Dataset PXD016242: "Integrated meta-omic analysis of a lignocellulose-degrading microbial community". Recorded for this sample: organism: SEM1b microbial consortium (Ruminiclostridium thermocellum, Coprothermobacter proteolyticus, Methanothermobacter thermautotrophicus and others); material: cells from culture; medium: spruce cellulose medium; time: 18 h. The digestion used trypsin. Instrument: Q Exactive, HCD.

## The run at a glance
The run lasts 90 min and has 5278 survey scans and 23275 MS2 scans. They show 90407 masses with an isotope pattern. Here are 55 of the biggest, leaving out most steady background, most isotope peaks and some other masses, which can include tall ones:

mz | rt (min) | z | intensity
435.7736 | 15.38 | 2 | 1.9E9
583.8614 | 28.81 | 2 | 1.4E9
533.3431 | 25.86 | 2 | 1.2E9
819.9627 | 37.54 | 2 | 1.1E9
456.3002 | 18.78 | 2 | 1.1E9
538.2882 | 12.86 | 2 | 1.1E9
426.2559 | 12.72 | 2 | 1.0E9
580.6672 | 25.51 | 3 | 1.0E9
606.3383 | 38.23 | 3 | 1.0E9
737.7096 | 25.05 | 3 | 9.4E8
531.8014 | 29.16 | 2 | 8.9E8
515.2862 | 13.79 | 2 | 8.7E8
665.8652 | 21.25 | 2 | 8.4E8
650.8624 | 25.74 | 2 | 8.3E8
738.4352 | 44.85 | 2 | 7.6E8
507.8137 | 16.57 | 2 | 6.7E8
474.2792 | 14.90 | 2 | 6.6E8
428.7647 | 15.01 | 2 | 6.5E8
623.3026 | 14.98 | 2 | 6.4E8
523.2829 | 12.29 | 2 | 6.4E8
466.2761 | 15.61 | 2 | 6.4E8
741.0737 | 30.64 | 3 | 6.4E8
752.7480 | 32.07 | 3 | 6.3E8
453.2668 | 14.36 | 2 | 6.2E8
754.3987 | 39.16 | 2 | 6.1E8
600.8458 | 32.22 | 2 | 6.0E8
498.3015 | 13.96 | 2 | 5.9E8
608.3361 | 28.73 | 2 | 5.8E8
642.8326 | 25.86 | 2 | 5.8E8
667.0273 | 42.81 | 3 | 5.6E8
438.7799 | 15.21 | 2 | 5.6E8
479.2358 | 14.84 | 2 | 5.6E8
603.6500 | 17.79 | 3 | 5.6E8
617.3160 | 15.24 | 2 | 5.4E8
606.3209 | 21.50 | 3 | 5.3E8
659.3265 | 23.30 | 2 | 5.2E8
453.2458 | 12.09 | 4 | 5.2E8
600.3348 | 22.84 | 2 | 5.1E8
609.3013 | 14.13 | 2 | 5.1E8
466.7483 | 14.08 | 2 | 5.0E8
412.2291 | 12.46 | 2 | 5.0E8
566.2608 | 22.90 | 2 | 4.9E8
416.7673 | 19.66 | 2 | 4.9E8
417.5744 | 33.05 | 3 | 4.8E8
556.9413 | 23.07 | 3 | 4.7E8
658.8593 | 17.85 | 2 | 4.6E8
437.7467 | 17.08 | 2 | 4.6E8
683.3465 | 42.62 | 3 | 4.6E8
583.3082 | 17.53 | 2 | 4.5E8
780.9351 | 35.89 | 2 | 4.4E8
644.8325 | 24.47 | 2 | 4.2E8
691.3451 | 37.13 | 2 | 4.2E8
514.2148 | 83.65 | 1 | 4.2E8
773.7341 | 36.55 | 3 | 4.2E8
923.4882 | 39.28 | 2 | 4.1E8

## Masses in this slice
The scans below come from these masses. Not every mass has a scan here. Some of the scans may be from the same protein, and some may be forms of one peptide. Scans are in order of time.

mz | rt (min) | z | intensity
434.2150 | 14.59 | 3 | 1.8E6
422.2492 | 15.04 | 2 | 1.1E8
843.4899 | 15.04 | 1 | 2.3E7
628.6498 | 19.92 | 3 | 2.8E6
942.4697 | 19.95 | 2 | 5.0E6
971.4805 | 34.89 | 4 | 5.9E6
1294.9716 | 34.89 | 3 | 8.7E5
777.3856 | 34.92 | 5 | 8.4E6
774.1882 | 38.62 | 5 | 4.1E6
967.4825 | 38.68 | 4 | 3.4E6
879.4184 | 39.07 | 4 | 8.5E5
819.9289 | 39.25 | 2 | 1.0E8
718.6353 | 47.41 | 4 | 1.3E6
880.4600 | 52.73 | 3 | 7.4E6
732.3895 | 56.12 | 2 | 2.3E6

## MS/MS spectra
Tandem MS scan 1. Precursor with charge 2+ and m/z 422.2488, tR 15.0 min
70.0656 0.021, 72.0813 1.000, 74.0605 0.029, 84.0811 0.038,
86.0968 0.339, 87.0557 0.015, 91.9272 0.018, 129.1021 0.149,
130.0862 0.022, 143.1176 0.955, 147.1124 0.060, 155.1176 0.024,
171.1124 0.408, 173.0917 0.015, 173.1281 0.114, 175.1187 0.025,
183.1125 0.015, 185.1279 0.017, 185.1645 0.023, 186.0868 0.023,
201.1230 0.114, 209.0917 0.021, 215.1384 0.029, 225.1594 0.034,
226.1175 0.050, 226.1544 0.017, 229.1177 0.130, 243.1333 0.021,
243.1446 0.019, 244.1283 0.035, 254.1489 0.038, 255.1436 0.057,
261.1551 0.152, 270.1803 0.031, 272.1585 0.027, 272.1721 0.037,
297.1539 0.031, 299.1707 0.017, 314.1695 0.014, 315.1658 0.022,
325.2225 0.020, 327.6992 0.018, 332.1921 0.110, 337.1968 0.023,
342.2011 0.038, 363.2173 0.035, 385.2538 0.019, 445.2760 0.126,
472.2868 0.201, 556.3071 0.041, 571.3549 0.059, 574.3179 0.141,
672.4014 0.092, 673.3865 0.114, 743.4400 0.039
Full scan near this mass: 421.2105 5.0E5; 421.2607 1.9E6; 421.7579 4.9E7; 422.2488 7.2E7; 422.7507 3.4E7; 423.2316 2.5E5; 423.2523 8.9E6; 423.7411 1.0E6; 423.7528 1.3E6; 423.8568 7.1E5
Marked peaks:
| m/z | ion |
|---|---|
| 147.1124 | y1 |
| 261.1551 | y2 |
| 332.1921 | y3 |
| 445.2760 | y4 |
| 574.3179 | y5 |
| 673.3865 | y6 |
| 337.1968 | y6++ |
| 171.1124 | b2 |
| 270.1803 | b3 |
| 129.1021 | y1-H2O |
| 130.0862 | y1-NH3 |
| 243.1446 | y2-H2O |
| 244.1283 | y2-NH3 |
| 315.1658 | y3-NH3 |
| 556.3071 | y5-H2O |
| 143.1176 | a2 |
| 185.1279 | int LA |
| 186.0868 | int AN |
| 201.1230 | int VE-CO |
| 215.1384 | int EL-CO |
| 229.1177 | int VE |
| 243.1333 | int EL |
| 299.1707 | int LAN |
| 314.1695 | int ELA |
| 342.2011 | int LVE |
| 72.0813 | immonium V |
| 84.0811 | immonium K-NH3 |
| 86.0968 | immonium L/I |
| 87.0557 | immonium N |
Match: GLVELANK
P(correct): 99%
From: 2-aminoadipate transaminase (SAMN05660923_02478, A0A1H3CEZ7, Tepidimicrobium xylanilyticum)
Likely also present: VATVSLPR, 2+, precursor 421.76. Ions: y1 175.1187, b3 272.1585, y2 272.1721, y3 385.2538, y4 472.2868, y5 571.3549, y6 672.4014, y7 743.4400

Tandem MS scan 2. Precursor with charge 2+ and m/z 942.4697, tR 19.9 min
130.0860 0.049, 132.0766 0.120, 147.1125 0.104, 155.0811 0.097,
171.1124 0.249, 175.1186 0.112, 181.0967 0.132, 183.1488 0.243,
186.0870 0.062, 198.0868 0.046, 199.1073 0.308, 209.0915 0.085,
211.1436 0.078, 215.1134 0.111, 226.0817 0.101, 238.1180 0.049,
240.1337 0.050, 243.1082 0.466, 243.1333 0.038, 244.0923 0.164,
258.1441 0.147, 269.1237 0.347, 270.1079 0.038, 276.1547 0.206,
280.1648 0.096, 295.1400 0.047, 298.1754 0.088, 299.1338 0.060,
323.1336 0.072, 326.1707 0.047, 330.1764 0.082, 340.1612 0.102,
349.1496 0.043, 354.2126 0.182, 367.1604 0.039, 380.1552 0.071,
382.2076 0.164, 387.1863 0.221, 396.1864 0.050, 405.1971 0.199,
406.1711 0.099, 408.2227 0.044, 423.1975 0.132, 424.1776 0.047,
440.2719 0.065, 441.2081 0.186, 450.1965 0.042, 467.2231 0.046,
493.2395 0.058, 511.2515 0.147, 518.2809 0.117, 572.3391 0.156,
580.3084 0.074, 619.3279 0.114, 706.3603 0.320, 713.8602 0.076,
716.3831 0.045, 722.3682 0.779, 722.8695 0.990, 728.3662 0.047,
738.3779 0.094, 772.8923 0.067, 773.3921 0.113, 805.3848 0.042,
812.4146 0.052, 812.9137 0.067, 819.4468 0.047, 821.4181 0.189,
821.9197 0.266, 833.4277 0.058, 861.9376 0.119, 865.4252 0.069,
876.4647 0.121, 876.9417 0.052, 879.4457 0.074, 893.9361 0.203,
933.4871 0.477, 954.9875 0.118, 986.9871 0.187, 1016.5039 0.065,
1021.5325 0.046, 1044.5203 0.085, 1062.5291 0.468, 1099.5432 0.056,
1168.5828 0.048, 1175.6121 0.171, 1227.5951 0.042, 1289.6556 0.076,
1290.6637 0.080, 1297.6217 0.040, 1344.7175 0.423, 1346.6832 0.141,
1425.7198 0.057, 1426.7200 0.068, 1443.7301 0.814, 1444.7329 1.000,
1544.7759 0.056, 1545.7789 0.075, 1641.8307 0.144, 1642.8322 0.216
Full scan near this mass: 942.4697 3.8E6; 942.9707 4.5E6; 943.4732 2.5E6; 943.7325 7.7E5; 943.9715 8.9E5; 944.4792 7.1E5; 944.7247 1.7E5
Marked peaks:
| m/z | ion |
|---|---|
| 147.1125 | y1 |
| 276.1547 | y2 |
| 405.1971 | y3 |
| 518.2809 | y4 |
| 619.3279 | y5 |
| 706.3603 | y6 |
| 819.4468 | y7 |
| 876.4647 | y8 |
| 933.4871 | y9 |
| 1062.5291 | y10 |
| 1175.6121 | y11 |
| 1289.6556 | y12 |
| 1346.6832 | y13 |
| 1443.7301 | y14 |
| 722.3682 | y14++ |
| 1544.7759 | y15 |
| 772.8923 | y15++ |
| 1641.8307 | y16 |
| 821.4181 | y16++ |
| 243.1082 | b3 |
| 340.1612 | b4 |
| 441.2081 | b5 |
| 130.0860 | y1-NH3 |
| 258.1441 | y2-H2O |
| 387.1863 | y3-H2O |
| 1044.5203 | y10-H2O |
| 1425.7198 | y14-H2O |
| 713.8602 | y14-NH3++ |
| 812.4146 | y16-H2O++ |
| 876.9417 | y17-NH3++ |
| 226.0817 | b3-NH3 |
| 323.1336 | b4-NH3 |
| 423.1975 | b5-H2O |
| 424.1776 | b5-NH3 |
| 805.3848 | b9-NH3 |
| 215.1134 | a3 |
| 155.0811 | int PG |
| 171.1124 | int GI |
| 181.0967 | int PT-H2O |
| 186.0870 | int GQ |
| 199.1073 | int PT |
| 243.1333 | int IE |
| 244.0923 | int EGG |
| 269.1237 | int PGN |
| 382.2076 | int PGNI |
| 467.2231 | int PTPGN |
| 511.2515 | int PGNIE |
| 580.3084 | int PTPGNI |
| 722.8695 | y14++ isotope |
| 773.3921 | y15++ isotope |
| 812.9137 | y16-H2O++ isotope |
| 821.9197 | y16++ isotope |
| 1290.6637 | y12 isotope |
| 1426.7200 | y14-H2O isotope |
| 1444.7329 | y14 isotope |
| 1545.7789 | y15 isotope |
| 1642.8322 | y16 isotope |
Match: GGQPTPGNIEGGISTIEEK
P(correct): 99%
From: Altronate dehydratase (Anamo_1325, I4BXC7, Acetomicrobium mobile)

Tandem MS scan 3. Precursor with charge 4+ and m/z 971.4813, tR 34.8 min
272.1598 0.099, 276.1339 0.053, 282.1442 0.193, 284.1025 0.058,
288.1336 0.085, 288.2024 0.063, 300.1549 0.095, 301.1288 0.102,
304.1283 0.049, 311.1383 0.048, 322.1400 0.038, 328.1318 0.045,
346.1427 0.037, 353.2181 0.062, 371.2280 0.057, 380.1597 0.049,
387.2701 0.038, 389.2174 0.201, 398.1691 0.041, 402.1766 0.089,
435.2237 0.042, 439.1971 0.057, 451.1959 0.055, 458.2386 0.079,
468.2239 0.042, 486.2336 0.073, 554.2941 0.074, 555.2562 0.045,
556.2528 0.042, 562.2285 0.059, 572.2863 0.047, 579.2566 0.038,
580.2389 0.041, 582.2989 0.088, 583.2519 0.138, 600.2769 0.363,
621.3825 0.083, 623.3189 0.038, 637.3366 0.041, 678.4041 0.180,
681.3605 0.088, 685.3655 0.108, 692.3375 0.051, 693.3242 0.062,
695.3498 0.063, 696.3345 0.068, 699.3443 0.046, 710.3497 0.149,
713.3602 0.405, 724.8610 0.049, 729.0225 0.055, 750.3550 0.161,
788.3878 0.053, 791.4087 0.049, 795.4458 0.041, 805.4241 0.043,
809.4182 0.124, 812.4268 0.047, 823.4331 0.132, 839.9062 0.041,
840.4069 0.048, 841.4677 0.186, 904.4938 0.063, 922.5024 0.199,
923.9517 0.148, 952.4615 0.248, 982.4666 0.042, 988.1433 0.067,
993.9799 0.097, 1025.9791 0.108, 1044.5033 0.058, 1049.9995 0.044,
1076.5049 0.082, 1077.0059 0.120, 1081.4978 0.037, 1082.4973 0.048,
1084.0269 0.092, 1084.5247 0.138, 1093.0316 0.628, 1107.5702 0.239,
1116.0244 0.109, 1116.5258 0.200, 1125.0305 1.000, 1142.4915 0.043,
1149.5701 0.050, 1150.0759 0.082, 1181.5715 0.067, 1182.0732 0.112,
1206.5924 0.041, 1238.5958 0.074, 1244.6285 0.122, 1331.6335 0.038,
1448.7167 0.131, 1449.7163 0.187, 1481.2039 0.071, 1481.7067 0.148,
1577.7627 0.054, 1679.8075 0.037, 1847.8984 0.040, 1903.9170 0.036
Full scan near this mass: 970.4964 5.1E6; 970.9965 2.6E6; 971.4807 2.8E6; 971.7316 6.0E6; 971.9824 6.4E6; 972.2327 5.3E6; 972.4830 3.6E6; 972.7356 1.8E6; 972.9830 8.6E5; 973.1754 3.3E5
Marked peaks:
| m/z | ion |
|---|---|
| 288.2024 | y2 |
| 387.2701 | y3 |
| 621.3825 | y5 |
| 678.4041 | y6 |
| 841.4677 | y7 |
| 1107.5702 | y9 |
| 1244.6285 | y10 |
| 1448.7167 | y12 |
| 724.8610 | y12++ |
| 1577.7627 | y13 |
| 839.9062 | y14++ |
| 923.9517 | y16++ |
| 1903.9170 | y17 |
| 952.4615 | y17++ |
| 1025.9791 | y18++ |
| 1076.5049 | y19++ |
| 1125.0305 | y20++ |
| 750.3550 | y20+++ |
| 1181.5715 | y21++ |
| 1238.5958 | y22++ |
| 1331.6335 | y23++ |
| 1481.2039 | y26++ |
| 389.2174 | b3 |
| 710.3497 | b6 |
| 823.4331 | b7 |
| 922.5024 | b8 |
| 993.9799 | y18-CH4SO++ |
| 1044.5033 | y19-CH4SO++ |
| 1093.0316 | y20-CH4SO++ |
| 1116.0244 | y20-H2O++ |
| 1116.5258 | y20-NH3++ |
| 1149.5701 | y21-CH4SO++ |
| 1206.5924 | y22-CH4SO++ |
| 692.3375 | b6-H2O |
| 693.3242 | b6-NH3 |
| 805.4241 | b7-H2O |
| 904.4938 | b8-H2O |
| 272.1598 | int SAL |
| 276.1339 | int QF |
| 282.1442 | int PTT-H2O |
| 288.1336 | int TW |
| 300.1549 | int PTT |
| 301.1288 | int WN |
| 304.1283 | int YSA-H2O |
| 311.1383 | int FY |
| 322.1400 | int YSA |
| 328.1318 | int PTM[+15.9949]-H2O |
| 346.1427 | int PTM[+15.9949] |
| 371.2280 | int SALV |
| 380.1597 | int FYS-H2O |
| 398.1691 | int FYS |
| 402.1766 | int TWN |
| 435.2237 | int YSAL |
| 439.1971 | int QFY |
| 486.2336 | int PTTW |
| 600.2769 | int PTTWN |
| 713.3602 | int PTTWNI |
| 840.4069 | y14++ isotope |
| 1077.0059 | y19++ isotope |
| 1150.0759 | y21-CH4SO++ isotope |
| 1182.0732 | y21++ isotope |
| 1449.7163 | y12 isotope |
| 1481.7067 | y26++ isotope |
Match: IQFYSALVPTTWNIPTM[+15.9949]GPATEGFHHEYGPHVIR
P(correct): 99%
From: Coenzyme F420 hydrogenase subunit alpha (frhA, P19496, Methanothermobacter thermautotrophicus)

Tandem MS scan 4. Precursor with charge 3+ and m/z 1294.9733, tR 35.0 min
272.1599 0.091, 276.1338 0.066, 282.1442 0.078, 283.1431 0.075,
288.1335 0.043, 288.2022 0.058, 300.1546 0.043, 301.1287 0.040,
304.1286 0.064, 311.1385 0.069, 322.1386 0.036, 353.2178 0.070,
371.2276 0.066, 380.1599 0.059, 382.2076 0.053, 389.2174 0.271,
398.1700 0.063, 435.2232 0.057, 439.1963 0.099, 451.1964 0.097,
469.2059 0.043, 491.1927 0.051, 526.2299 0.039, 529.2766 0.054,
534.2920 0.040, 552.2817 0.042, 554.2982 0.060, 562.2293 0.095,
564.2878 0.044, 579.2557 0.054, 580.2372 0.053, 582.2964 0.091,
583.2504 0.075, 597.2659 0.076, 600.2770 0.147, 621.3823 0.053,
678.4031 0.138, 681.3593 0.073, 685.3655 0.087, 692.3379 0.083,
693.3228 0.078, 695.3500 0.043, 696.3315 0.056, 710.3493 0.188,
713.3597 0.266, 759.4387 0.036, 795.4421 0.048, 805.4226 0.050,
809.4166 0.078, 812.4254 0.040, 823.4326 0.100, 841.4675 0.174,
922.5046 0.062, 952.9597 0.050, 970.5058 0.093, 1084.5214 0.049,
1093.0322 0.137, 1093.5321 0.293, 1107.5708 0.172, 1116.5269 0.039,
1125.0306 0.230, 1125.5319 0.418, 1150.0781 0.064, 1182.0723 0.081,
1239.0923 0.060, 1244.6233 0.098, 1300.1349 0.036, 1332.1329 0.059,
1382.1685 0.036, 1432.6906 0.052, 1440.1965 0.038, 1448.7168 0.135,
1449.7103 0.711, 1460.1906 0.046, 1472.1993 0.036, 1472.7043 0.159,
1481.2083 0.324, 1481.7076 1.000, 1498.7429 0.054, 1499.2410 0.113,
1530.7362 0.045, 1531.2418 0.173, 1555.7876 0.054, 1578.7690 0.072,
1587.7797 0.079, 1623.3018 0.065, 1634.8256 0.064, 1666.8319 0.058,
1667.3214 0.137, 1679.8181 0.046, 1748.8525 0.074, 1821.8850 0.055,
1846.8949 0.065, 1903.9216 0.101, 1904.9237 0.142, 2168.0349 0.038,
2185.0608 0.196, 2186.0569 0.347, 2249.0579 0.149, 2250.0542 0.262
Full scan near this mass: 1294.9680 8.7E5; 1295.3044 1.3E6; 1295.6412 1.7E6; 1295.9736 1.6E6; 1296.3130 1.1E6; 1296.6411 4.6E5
The same neutral mass as scan 3, in a different charge state and at about the same time. Shared peaks include that scan's y6, y7, y9, y10, y12, y17, y20++ and y26++.
Marked peaks:
| m/z | ion |
|---|---|
| 288.2022 | y2 |
| 621.3823 | y5 |
| 678.4031 | y6 |
| 841.4675 | y7 |
| 970.5058 | y8 |
| 1107.5708 | y9 |
| 1244.6233 | y10 |
| 1448.7168 | y12 |
| 1846.8949 | y16 |
| 1903.9216 | y17 |
| 2249.0579 | y20 |
| 1125.0306 | y20++ |
| 1382.1685 | y24++ |
| 1432.6906 | y25++ |
| 1481.2083 | y26++ |
| 1530.7362 | y27++ |
| 389.2174 | b3 |
| 552.2817 | b4 |
| 710.3493 | b6 |
| 823.4326 | b7 |
| 922.5046 | b8 |
| 2185.0608 | y20-CH4SO |
| 1093.0322 | y20-CH4SO++ |
| 1116.5269 | y20-NH3++ |
| 1472.1993 | y26-H2O++ |
| 1472.7043 | y26-NH3++ |
| 1498.7429 | y27-CH4SO++ |
| 1578.7690 | y28-NH3++ |
| 692.3379 | b6-H2O |
| 693.3228 | b6-NH3 |
| 805.4226 | b7-H2O |
| 795.4421 | a7 |
| 272.1599 | int SAL |
| 282.1442 | int PTT-H2O |
| 300.1546 | int PTT |
| 304.1286 | int YSA-H2O |
| 322.1386 | int YSA |
| 371.2276 | int SALV |
| 380.1599 | int FYS-H2O |
| 398.1700 | int FYS |
| 435.2232 | int YSAL |
| 439.1963 | int QFY |
| 469.2059 | int FYSA |
| 526.2299 | int QFYS |
| 600.2770 | int PTTWN |
| 713.3597 | int PTTWNI |
| 1093.5321 | y20-CH4SO++ isotope |
| 1125.5319 | y20++ isotope |
| 1481.7076 | y26++ isotope |
| 1499.2410 | y27-CH4SO++ isotope |
| 1904.9237 | y17 isotope |
| 2186.0569 | y20-CH4SO isotope |
| 2250.0542 | y20 isotope |
Match: IQFYSALVPTTWNIPTM[+15.9949]GPATEGFHHEYGPHVIR
P(correct): 99%
From: Coenzyme F420 hydrogenase subunit alpha (frhA, P19496, Methanothermobacter thermautotrophicus)

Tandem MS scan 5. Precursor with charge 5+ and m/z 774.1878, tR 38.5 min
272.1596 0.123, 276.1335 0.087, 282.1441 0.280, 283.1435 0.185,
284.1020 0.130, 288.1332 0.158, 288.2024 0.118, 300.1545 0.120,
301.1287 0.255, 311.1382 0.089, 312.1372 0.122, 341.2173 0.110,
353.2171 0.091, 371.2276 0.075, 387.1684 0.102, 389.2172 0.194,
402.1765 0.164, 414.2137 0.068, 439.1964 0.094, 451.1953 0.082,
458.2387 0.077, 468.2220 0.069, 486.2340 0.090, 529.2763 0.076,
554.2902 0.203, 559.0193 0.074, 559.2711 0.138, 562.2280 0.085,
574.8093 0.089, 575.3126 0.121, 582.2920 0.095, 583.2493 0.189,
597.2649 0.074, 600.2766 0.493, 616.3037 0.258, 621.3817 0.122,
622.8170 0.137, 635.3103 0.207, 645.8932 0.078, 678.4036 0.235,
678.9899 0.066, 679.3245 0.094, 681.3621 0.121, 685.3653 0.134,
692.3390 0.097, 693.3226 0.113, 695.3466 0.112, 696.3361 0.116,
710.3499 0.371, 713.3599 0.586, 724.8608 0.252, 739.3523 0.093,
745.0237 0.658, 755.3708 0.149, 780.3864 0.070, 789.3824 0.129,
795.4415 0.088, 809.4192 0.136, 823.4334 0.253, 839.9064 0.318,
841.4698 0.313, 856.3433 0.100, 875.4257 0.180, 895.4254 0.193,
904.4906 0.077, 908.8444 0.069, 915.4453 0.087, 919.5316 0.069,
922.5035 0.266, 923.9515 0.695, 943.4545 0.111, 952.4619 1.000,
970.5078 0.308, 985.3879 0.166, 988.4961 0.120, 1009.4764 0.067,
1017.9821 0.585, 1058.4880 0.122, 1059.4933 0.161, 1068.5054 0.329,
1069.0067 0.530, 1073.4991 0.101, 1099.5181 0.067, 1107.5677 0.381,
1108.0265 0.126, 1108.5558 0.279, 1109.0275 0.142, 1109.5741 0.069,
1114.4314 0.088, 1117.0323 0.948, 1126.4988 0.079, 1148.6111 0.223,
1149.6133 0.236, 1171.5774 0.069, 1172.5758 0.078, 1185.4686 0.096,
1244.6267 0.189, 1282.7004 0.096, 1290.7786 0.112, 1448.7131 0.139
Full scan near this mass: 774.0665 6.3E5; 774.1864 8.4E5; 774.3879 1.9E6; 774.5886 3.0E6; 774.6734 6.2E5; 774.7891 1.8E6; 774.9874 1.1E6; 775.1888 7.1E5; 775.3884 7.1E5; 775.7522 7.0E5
Compared with scan 3, the neutral mass is about 15.99 Da lighter. Shared peaks include scan 3's y7, y9, y10, y12, y12++, y14++, y16++ and y17++. Moved by the same mass, divided by the ion's charge: that scan's y18++ to 1017.9821, y19++ to 1068.5054, y20++ to 1117.0323, y20+++ to 745.0237.
Marked peaks:
| m/z | ion |
|---|---|
| 288.2024 | y2 |
| 621.3817 | y5 |
| 678.4036 | y6 |
| 841.4698 | y7 |
| 970.5078 | y8 |
| 1107.5677 | y9 |
| 554.2902 | y9++ |
| 1244.6267 | y10 |
| 622.8170 | y10++ |
| 1448.7131 | y12 |
| 724.8608 | y12++ |
| 789.3824 | y13++ |
| 839.9064 | y14++ |
| 875.4257 | y15++ |
| 923.9515 | y16++ |
| 616.3037 | y16+++ |
| 952.4619 | y17++ |
| 635.3103 | y17+++ |
| 1017.9821 | y18++ |
| 678.9899 | y18+++ |
| 1068.5054 | y19++ |
| 1117.0323 | y20++ |
| 745.0237 | y20+++ |
| 389.2172 | b3 |
| 710.3499 | b6 |
| 823.4334 | b7 |
| 922.5035 | b8 |
| 915.4453 | y16-NH3++ |
| 943.4545 | y17-H2O++ |
| 1059.4933 | y19-H2O++ |
| 1108.0265 | y20-H2O++ |
| 692.3390 | b6-H2O |
| 693.3226 | b6-NH3 |
| 904.4906 | b8-H2O |
| 795.4415 | a7 |
| 272.1596 | int SAL |
| 276.1335 | int QF |
| 282.1441 | int PTT-H2O |
| 283.1435 | int FY-CO |
| 288.1332 | int TW |
| 300.1545 | int PTT |
| 301.1287 | int WN |
| 311.1382 | int FY |
| 371.2276 | int SALV |
| 387.1684 | int PTMG |
| 402.1765 | int TWN |
| 414.2137 | int WNI |
| 439.1964 | int QFY |
| 486.2340 | int PTTW |
| 600.2766 | int PTTWN |
| 713.3599 | int PTTWNI |
| 679.3245 | y18+++ isotope |
| 1069.0067 | y19++ isotope |
Match: IQFYSALVPTTWNIPTMGPATEGFHHEYGPHVIR
P(correct): 99%
From: Coenzyme F420 hydrogenase subunit alpha (frhA, P19496, Methanothermobacter thermautotrophicus)
Likely also present: AHASTAGLADYLPAVC[+57.0215]GYLIQK, 3+, precursor 773.73. Ions: b5 468.2220, b10 895.4254, b11 1058.4880, y10 1148.6111, b12 1171.5774

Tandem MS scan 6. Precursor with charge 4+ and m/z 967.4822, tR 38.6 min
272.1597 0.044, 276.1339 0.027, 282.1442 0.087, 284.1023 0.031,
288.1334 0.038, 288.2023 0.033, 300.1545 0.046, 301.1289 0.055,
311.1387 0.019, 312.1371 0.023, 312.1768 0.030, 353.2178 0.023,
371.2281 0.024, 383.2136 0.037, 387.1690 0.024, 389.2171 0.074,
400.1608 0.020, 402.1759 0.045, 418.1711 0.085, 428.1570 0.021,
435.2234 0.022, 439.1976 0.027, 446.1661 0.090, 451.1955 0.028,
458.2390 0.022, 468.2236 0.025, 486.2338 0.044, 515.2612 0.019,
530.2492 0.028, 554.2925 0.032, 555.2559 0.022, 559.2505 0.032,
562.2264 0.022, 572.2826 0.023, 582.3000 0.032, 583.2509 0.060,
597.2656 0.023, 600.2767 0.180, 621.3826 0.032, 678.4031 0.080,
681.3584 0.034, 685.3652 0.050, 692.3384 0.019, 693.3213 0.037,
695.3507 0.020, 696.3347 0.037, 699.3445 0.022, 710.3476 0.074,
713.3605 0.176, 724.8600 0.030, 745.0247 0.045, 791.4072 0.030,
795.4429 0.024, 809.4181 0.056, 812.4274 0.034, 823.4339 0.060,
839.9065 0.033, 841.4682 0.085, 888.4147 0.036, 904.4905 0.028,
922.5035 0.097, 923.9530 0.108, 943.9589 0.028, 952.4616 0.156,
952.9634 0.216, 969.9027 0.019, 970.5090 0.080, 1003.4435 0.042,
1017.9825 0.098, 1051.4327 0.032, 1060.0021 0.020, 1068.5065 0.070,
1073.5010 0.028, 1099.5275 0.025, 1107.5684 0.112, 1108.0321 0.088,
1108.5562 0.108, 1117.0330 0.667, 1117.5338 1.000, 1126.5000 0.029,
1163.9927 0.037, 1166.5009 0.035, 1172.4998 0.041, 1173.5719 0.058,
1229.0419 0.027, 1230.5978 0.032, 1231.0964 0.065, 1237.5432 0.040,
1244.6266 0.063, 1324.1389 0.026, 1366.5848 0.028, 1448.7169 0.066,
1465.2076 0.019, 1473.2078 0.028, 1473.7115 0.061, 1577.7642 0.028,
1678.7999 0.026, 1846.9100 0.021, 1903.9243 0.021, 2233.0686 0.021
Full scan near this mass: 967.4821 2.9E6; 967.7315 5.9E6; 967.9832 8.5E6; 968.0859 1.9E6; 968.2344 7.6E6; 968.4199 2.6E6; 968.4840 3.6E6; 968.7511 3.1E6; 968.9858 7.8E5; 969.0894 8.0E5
Same neutral mass as scan 5, in a different charge state and at about the same time. Shared peaks include scan 5's y12++, y14++, y16++, y17++, y18++, y19++, y20++ and y20+++.
Marked peaks:
| m/z | ion |
|---|---|
| 288.2023 | y2 |
| 621.3826 | y5 |
| 678.4031 | y6 |
| 841.4682 | y7 |
| 970.5090 | y8 |
| 1107.5684 | y9 |
| 554.2925 | y9++ |
| 1244.6266 | y10 |
| 1448.7169 | y12 |
| 724.8600 | y12++ |
| 1577.7642 | y13 |
| 1678.7999 | y14 |
| 839.9065 | y14++ |
| 1846.9100 | y16 |
| 923.9530 | y16++ |
| 1903.9243 | y17 |
| 952.4616 | y17++ |
| 1017.9825 | y18++ |
| 1068.5065 | y19++ |
| 2233.0686 | y20 |
| 1117.0330 | y20++ |
| 745.0247 | y20+++ |
| 1173.5719 | y21++ |
| 1230.5978 | y22++ |
| 1473.2078 | y26++ |
| 389.2171 | b3 |
| 710.3476 | b6 |
| 823.4339 | b7 |
| 922.5035 | b8 |
| 1060.0021 | y19-NH3++ |
| 1108.0321 | y20-H2O++ |
| 692.3384 | b6-H2O |
| 693.3213 | b6-NH3 |
| 904.4905 | b8-H2O |
| 795.4429 | a7 |
| 272.1597 | int SAL |
| 276.1339 | int QF |
| 282.1442 | int PTT-H2O |
| 288.1334 | int TW |
| 300.1545 | int PTT |
| 301.1289 | int WN |
| 311.1387 | int FY |
| 371.2281 | int SALV |
| 387.1690 | int PTMG |
| 402.1759 | int TWN |
| 435.2234 | int YSAL |
| 439.1976 | int QFY |
| 486.2338 | int PTTW |
| 515.2612 | int TWNI |
| 555.2559 | int PTMGPA |
| 600.2767 | int PTTWN |
| 713.3605 | int PTTWNI |
| 952.9634 | y17++ isotope |
| 1117.5338 | y20++ isotope |
| 1231.0964 | y22++ isotope |
| 1473.7115 | y26++ isotope |
Match: IQFYSALVPTTWNIPTMGPATEGFHHEYGPHVIR
P(correct): 99%
From: Coenzyme F420 hydrogenase subunit alpha (frhA, P19496, Methanothermobacter thermautotrophicus)

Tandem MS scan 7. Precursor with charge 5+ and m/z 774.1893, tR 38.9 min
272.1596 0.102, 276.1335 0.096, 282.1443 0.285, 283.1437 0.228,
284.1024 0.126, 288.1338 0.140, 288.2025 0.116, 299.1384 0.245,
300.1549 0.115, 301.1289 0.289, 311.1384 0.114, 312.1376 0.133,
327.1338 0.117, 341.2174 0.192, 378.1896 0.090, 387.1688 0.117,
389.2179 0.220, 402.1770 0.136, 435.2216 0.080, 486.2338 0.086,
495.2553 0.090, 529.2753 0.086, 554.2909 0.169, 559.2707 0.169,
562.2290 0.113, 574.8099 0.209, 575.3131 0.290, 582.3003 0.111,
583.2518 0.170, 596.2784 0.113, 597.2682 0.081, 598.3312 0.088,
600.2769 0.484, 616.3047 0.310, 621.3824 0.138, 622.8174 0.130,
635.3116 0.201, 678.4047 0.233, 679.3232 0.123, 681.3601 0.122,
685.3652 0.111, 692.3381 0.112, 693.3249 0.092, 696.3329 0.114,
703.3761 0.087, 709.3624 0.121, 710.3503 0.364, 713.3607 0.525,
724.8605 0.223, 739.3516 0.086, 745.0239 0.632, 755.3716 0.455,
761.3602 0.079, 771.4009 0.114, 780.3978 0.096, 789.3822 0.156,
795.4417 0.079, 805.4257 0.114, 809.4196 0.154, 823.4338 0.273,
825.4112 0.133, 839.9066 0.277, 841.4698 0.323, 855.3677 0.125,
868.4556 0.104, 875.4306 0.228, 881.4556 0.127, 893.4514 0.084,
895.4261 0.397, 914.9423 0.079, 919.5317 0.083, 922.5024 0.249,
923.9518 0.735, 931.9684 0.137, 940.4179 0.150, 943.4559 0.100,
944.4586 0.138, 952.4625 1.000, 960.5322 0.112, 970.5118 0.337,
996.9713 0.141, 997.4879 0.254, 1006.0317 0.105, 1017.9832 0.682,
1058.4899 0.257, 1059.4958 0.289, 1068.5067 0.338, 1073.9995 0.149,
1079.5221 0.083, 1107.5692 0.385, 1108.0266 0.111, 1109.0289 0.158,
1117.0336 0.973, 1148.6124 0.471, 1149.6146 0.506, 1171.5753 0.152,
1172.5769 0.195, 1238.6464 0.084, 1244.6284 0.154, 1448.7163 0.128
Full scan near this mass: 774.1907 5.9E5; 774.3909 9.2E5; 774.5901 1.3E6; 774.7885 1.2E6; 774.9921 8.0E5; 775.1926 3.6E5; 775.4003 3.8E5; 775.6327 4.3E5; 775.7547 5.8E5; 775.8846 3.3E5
Same precursor as scan 5 and at about the same time. The peaks in common include scan 5's y16++, y16+++, y17++, y17+++, y18++, y19++, y20++ and y20+++.
Marked peaks:
| m/z | ion |
|---|---|
| 288.2025 | y2 |
| 621.3824 | y5 |
| 678.4047 | y6 |
| 841.4698 | y7 |
| 970.5118 | y8 |
| 1107.5692 | y9 |
| 554.2909 | y9++ |
| 1244.6284 | y10 |
| 622.8174 | y10++ |
| 1448.7163 | y12 |
| 724.8605 | y12++ |
| 789.3822 | y13++ |
| 839.9066 | y14++ |
| 875.4306 | y15++ |
| 923.9518 | y16++ |
| 616.3047 | y16+++ |
| 952.4625 | y17++ |
| 635.3116 | y17+++ |
| 1017.9832 | y18++ |
| 1068.5067 | y19++ |
| 1117.0336 | y20++ |
| 745.0239 | y20+++ |
| 389.2179 | b3 |
| 710.3503 | b6 |
| 823.4338 | b7 |
| 922.5024 | b8 |
| 914.9423 | y16-H2O++ |
| 943.4559 | y17-H2O++ |
| 1059.4958 | y19-H2O++ |
| 1108.0266 | y20-H2O++ |
| 692.3381 | b6-H2O |
| 693.3249 | b6-NH3 |
| 805.4257 | b7-H2O |
| 795.4417 | a7 |
| 272.1596 | int SAL |
| 276.1335 | int QF |
| 282.1443 | int PTT-H2O |
| 283.1437 | int FY-CO |
| 288.1338 | int TW |
| 300.1549 | int PTT |
| 301.1289 | int WN |
| 311.1384 | int FY |
| 387.1688 | int PTMG |
| 402.1770 | int TWN |
| 435.2216 | int YSAL |
| 486.2338 | int PTTW |
| 600.2769 | int PTTWN |
| 713.3607 | int PTTWNI |
Match: IQFYSALVPTTWNIPTMGPATEGFHHEYGPHVIR
P(correct): 99%
From: Coenzyme F420 hydrogenase subunit alpha (frhA, P19496, Methanothermobacter thermautotrophicus)

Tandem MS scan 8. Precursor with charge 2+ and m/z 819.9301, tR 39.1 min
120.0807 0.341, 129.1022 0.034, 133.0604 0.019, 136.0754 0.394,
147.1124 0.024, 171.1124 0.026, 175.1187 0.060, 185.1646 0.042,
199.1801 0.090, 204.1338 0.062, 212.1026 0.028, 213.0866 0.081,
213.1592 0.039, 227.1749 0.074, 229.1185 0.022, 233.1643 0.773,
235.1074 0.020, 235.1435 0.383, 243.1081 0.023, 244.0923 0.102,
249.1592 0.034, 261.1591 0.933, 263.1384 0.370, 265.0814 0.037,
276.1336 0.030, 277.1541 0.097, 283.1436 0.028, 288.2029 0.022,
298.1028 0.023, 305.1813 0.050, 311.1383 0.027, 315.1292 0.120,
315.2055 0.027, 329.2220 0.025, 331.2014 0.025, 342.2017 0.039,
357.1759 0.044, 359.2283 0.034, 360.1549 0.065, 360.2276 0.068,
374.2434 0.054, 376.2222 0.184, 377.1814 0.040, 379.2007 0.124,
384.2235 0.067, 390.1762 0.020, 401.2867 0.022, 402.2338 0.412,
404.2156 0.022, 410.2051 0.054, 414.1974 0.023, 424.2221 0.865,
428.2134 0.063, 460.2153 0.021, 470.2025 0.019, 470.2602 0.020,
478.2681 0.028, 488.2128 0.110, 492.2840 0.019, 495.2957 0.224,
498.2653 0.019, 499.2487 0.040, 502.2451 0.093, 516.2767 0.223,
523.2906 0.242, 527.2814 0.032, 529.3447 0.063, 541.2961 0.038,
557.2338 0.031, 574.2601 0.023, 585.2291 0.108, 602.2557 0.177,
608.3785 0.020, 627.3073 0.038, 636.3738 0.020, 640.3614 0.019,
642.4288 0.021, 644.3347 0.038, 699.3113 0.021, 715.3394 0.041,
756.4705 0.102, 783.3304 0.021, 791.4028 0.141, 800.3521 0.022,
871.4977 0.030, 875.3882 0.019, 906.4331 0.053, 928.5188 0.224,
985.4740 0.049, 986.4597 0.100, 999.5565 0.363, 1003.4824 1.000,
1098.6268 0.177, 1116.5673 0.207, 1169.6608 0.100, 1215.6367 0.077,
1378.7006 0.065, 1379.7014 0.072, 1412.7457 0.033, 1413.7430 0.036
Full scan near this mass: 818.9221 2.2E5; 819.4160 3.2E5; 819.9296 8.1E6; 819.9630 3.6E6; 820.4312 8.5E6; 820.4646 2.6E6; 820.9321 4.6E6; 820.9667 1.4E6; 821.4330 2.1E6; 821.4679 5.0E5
Marked peaks: none
Match: none found

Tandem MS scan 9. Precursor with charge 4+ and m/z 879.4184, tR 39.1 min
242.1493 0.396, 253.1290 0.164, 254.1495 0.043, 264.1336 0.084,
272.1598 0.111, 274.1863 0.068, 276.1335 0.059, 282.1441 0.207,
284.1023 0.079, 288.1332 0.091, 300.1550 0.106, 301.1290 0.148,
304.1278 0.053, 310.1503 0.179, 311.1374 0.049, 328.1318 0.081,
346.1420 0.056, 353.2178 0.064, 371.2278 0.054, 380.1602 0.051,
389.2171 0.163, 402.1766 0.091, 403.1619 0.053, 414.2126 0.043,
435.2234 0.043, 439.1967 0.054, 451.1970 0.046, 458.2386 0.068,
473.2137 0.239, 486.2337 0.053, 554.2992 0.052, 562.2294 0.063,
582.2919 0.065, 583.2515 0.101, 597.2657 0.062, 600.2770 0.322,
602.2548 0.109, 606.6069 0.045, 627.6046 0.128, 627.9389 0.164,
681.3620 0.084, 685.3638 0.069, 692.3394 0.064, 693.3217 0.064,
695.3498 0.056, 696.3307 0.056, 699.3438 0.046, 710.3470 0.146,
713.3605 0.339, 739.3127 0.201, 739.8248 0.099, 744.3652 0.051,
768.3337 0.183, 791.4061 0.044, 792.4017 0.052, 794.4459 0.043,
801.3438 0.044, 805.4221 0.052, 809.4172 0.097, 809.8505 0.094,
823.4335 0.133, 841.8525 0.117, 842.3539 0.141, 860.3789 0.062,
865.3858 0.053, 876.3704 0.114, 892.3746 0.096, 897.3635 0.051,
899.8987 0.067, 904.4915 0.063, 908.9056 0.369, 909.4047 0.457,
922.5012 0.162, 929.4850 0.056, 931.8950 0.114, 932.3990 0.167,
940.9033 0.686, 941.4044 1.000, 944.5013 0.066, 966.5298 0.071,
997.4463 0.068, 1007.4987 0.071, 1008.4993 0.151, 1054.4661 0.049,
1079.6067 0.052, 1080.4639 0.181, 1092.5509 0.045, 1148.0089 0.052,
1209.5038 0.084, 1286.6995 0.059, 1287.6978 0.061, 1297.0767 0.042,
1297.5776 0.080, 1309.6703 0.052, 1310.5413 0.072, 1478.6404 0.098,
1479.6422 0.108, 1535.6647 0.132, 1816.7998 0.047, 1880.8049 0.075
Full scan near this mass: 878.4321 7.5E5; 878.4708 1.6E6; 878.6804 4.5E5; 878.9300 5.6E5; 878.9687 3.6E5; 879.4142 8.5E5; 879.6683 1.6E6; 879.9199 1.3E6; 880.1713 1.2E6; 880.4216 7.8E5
Relative to scan 3, the neutral mass is about 368.25 Da lighter. The peaks in common include scan 3's b3, b6, b7 and b8. Moved by the same mass: that scan's y5 to 253.1290 (y2 here), y6 to 310.1503 (y3 here), y7 to 473.2137 (y4 here), y9 to 739.3127 (y6 here), y10 to 876.3704 (y7 here).
Marked peaks:
| m/z | ion |
|---|---|
| 253.1290 | y2 |
| 310.1503 | y3 |
| 473.2137 | y4 |
| 602.2548 | y5 |
| 739.3127 | y6 |
| 876.3704 | y7 |
| 1080.4639 | y9 |
| 1209.5038 | y10 |
| 1310.5413 | y11 |
| 1478.6404 | y13 |
| 739.8248 | y13++ |
| 1535.6647 | y14 |
| 768.3337 | y14++ |
| 841.8525 | y15++ |
| 892.3746 | y16++ |
| 1880.8049 | y17 |
| 940.9033 | y17++ |
| 627.6046 | y17+++ |
| 997.4463 | y18++ |
| 1054.4661 | y19++ |
| 1297.0767 | y23++ |
| 242.1493 | b2 |
| 389.2171 | b3 |
| 710.3470 | b6 |
| 823.4335 | b7 |
| 922.5012 | b8 |
| 809.8505 | y15-CH4SO++ |
| 860.3789 | y16-CH4SO++ |
| 1816.7998 | y17-CH4SO |
| 908.9056 | y17-CH4SO++ |
| 931.8950 | y17-H2O++ |
| 692.3394 | b6-H2O |
| 693.3217 | b6-NH3 |
| 805.4221 | b7-H2O |
| 904.4915 | b8-H2O |
| 254.1495 | int SAL-H2O |
| 272.1598 | int SAL |
| 282.1441 | int PTT-H2O |
| 300.1550 | int PTT |
| 328.1318 | int PTM[+15.9949]-H2O |
| 346.1420 | int PTM[+15.9949] |
| 371.2278 | int SALV |
| 402.1766 | int TWN |
| 403.1619 | int PTM[+15.9949]G |
| 414.2126 | int WNI |
| 435.2234 | int YSAL |
| 439.1967 | int QFY |
| 486.2337 | int PTTW |
| 600.2770 | int PTTWN |
| 713.3605 | int PTTWNI |
| 627.9389 | y17+++ isotope |
| 842.3539 | y15++ isotope |
| 909.4047 | y17-CH4SO++ isotope |
| 932.3990 | y17-H2O++ isotope |
| 941.4044 | y17++ isotope |
| 1297.5776 | y23++ isotope |
| 1479.6422 | y13 isotope |
Match: IQFYSALVPTTWNIPTM[+15.9949]GPATEGFHHEYGPH
P(correct): 99%
From: Coenzyme F420 hydrogenase subunit alpha (frhA, P19496, Methanothermobacter thermautotrophicus)

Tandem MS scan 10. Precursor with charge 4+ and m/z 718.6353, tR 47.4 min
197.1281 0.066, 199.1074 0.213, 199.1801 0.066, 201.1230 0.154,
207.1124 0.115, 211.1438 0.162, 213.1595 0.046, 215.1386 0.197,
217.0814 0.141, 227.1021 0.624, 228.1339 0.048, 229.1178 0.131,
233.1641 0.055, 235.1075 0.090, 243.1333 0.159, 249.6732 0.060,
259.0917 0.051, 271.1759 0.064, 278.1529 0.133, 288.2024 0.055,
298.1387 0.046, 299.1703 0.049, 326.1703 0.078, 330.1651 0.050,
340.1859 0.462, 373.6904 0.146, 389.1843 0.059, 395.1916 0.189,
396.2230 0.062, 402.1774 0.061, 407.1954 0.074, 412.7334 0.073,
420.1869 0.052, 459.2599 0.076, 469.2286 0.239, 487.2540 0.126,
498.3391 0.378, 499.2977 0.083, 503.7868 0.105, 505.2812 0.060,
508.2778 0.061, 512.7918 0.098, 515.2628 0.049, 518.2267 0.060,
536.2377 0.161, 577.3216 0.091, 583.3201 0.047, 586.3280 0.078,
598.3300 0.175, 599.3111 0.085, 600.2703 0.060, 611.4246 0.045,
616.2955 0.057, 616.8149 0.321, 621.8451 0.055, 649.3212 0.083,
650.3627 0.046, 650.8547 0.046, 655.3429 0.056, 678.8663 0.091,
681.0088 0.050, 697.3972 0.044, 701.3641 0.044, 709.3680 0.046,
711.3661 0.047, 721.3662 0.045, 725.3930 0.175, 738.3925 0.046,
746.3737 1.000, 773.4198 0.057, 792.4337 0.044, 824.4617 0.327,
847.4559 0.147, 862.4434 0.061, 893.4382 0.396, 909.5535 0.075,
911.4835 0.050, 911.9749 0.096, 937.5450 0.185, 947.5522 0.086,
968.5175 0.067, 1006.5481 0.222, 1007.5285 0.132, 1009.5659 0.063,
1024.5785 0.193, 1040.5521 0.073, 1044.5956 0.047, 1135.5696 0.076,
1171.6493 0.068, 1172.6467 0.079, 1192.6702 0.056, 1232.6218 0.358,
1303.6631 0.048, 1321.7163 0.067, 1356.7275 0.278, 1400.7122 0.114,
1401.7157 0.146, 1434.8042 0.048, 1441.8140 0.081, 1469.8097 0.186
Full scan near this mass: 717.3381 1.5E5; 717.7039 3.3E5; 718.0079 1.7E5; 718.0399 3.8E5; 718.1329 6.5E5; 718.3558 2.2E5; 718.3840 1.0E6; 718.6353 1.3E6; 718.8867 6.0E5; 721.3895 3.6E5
Marked peaks:
| m/z | ion |
|---|---|
| 326.1703 | y5++ |
| 215.1386 | b2 |
| 499.2977 | b4 |
| 725.3930 | b6 |
| 824.4617 | b7 |
| 412.7334 | b7++ |
| 937.5450 | b8 |
| 1024.5785 | b9 |
| 512.7918 | b9++ |
| 1171.6493 | b10 |
| 586.3280 | b10++ |
| 621.8451 | b11++ |
| 1356.7275 | b13 |
| 678.8663 | b13++ |
| 1469.8097 | b14 |
| 197.1281 | b2-H2O |
| 503.7868 | b9-H2O++ |
| 577.3216 | b10-H2O++ |
| 697.3972 | a6 |
| 909.5535 | a8 |
| 1441.8140 | a14 |
| 228.1339 | int GGL |
| 298.1387 | int APE |
| 299.1703 | int AGGL |
| 340.1859 | int PEL |
| 395.1916 | int PAPE |
| 487.2540 | int PELF |
| 508.2778 | int PAPEL |
| 655.3429 | int PAPELF |
| 1172.6467 | b10 isotope |
Match: LTQRPEVISFAGGLPAPELFPVEEFK
P(correct): 90%
From: 2-aminoadipate transaminase (SAMN05660923_02478, A0A1H3CEZ7, Tepidimicrobium xylanilyticum)

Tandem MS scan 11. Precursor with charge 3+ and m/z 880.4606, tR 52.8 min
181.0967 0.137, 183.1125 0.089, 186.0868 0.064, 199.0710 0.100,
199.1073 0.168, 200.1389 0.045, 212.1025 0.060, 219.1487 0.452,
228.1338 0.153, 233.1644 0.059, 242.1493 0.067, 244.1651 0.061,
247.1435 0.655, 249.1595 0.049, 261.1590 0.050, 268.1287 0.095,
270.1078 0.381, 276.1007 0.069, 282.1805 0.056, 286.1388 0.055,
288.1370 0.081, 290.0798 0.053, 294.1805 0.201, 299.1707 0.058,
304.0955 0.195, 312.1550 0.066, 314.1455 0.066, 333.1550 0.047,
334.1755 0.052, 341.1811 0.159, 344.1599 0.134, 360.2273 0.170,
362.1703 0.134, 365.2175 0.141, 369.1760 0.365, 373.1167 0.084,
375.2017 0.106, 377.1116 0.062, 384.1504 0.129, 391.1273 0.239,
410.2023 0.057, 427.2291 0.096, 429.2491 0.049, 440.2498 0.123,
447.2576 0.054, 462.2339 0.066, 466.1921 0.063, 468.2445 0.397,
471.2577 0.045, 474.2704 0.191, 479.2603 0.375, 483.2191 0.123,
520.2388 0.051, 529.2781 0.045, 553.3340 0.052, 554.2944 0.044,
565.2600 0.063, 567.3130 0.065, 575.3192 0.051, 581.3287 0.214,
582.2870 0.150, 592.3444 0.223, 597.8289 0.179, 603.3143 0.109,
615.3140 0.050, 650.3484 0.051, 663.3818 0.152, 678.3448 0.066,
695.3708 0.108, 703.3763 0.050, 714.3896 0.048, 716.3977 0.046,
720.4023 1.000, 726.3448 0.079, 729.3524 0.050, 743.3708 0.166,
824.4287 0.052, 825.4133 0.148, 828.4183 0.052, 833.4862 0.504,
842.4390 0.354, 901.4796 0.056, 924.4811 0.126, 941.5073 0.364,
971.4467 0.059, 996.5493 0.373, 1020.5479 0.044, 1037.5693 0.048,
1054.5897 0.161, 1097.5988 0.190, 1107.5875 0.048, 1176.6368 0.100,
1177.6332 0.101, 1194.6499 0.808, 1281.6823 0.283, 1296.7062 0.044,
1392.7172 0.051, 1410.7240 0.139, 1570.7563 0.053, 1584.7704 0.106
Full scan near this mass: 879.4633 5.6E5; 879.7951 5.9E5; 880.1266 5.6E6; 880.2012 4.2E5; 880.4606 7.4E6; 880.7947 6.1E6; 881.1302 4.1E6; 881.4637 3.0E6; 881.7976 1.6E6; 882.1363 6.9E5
Marked peaks:
| m/z | ion |
|---|---|
| 294.1805 | y2 |
| 365.2175 | y3 |
| 183.1125 | y3++ |
| 479.2603 | y4 |
| 592.3444 | y5 |
| 663.3818 | y6 |
| 720.4023 | y7 |
| 833.4862 | y8 |
| 996.5493 | y9 |
| 261.1590 | b2 |
| 462.2339 | y4-NH3 |
| 575.3192 | y5-NH3 |
| 703.3763 | y7-NH3 |
| 471.2577 | b4-NH3 |
| 233.1644 | a2 |
| 242.1493 | int LGA |
| 270.1078 | int PGD |
| 299.1707 | int AIN |
| 333.1550 | int NAF |
| 334.1755 | int YLG |
| 369.1760 | int PGDV |
| 375.2017 | int FIN |
| 377.1116 | int C[+57.0215]ES |
| 384.1504 | int NPGD |
Match: IFINPGDVIIC[+57.0215]ESPSYLGAINAFK isolated at M+1
P(correct): 90%
From: 2-aminoadipate transaminase (SAMN05660923_02478, A0A1H3CEZ7, Tepidimicrobium xylanilyticum)

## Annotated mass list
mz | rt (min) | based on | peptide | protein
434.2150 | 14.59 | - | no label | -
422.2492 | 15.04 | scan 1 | GLVELANK | 2-aminoadipate transaminase (A0A1H3CEZ7)
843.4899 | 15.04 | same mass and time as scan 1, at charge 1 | GLVELANK | 2-aminoadipate transaminase (A0A1H3CEZ7)
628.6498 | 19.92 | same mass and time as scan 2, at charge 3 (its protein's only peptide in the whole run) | GGQPTPGNIEGGISTIEEK | Altronate dehydratase (I4BXC7) (rests on one peptide)
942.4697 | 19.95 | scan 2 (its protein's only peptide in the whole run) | GGQPTPGNIEGGISTIEEK | Altronate dehydratase (I4BXC7) (rests on one peptide)
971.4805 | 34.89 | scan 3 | IQFYSALVPTTWNIPTM[+15.9949]GPATEGFHHEYGPHVIR | frhA
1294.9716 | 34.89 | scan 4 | IQFYSALVPTTWNIPTM[+15.9949]GPATEGFHHEYGPHVIR | frhA
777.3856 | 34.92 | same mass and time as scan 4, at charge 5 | IQFYSALVPTTWNIPTM[+15.9949]GPATEGFHHEYGPHVIR | frhA
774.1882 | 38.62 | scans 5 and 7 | IQFYSALVPTTWNIPTMGPATEGFHHEYGPHVIR | frhA
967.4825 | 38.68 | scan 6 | IQFYSALVPTTWNIPTMGPATEGFHHEYGPHVIR | frhA
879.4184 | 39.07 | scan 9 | IQFYSALVPTTWNIPTM[+15.9949]GPATEGFHHEYGPH | frhA
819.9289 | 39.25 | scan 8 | no label | -
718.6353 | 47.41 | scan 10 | LTQRPEVISFAGGLPAPELFPVEEFK | 2-aminoadipate transaminase (A0A1H3CEZ7)
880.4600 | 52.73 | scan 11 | IFINPGDVIIC[+57.0215]ESPSYLGAINAFK isolated at M+1 | 2-aminoadipate transaminase (A0A1H3CEZ7)
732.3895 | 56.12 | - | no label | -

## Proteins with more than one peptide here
- Scans 1, 10 and 11: 3 peptides of 2-aminoadipate transaminase (SAMN05660923_02478, A0A1H3CEZ7, Tepidimicrobium xylanilyticum). These scans cover residues 23-48, 110-133 and 188-195 of its 394 residues.
- Scans 3, 4, 5, 6, 7 and 9: 2 peptides of Coenzyme F420 hydrogenase subunit alpha (frhA, P19496, Methanothermobacter thermautotrophicus). These scans cover residues 342-375 of its 405 residues.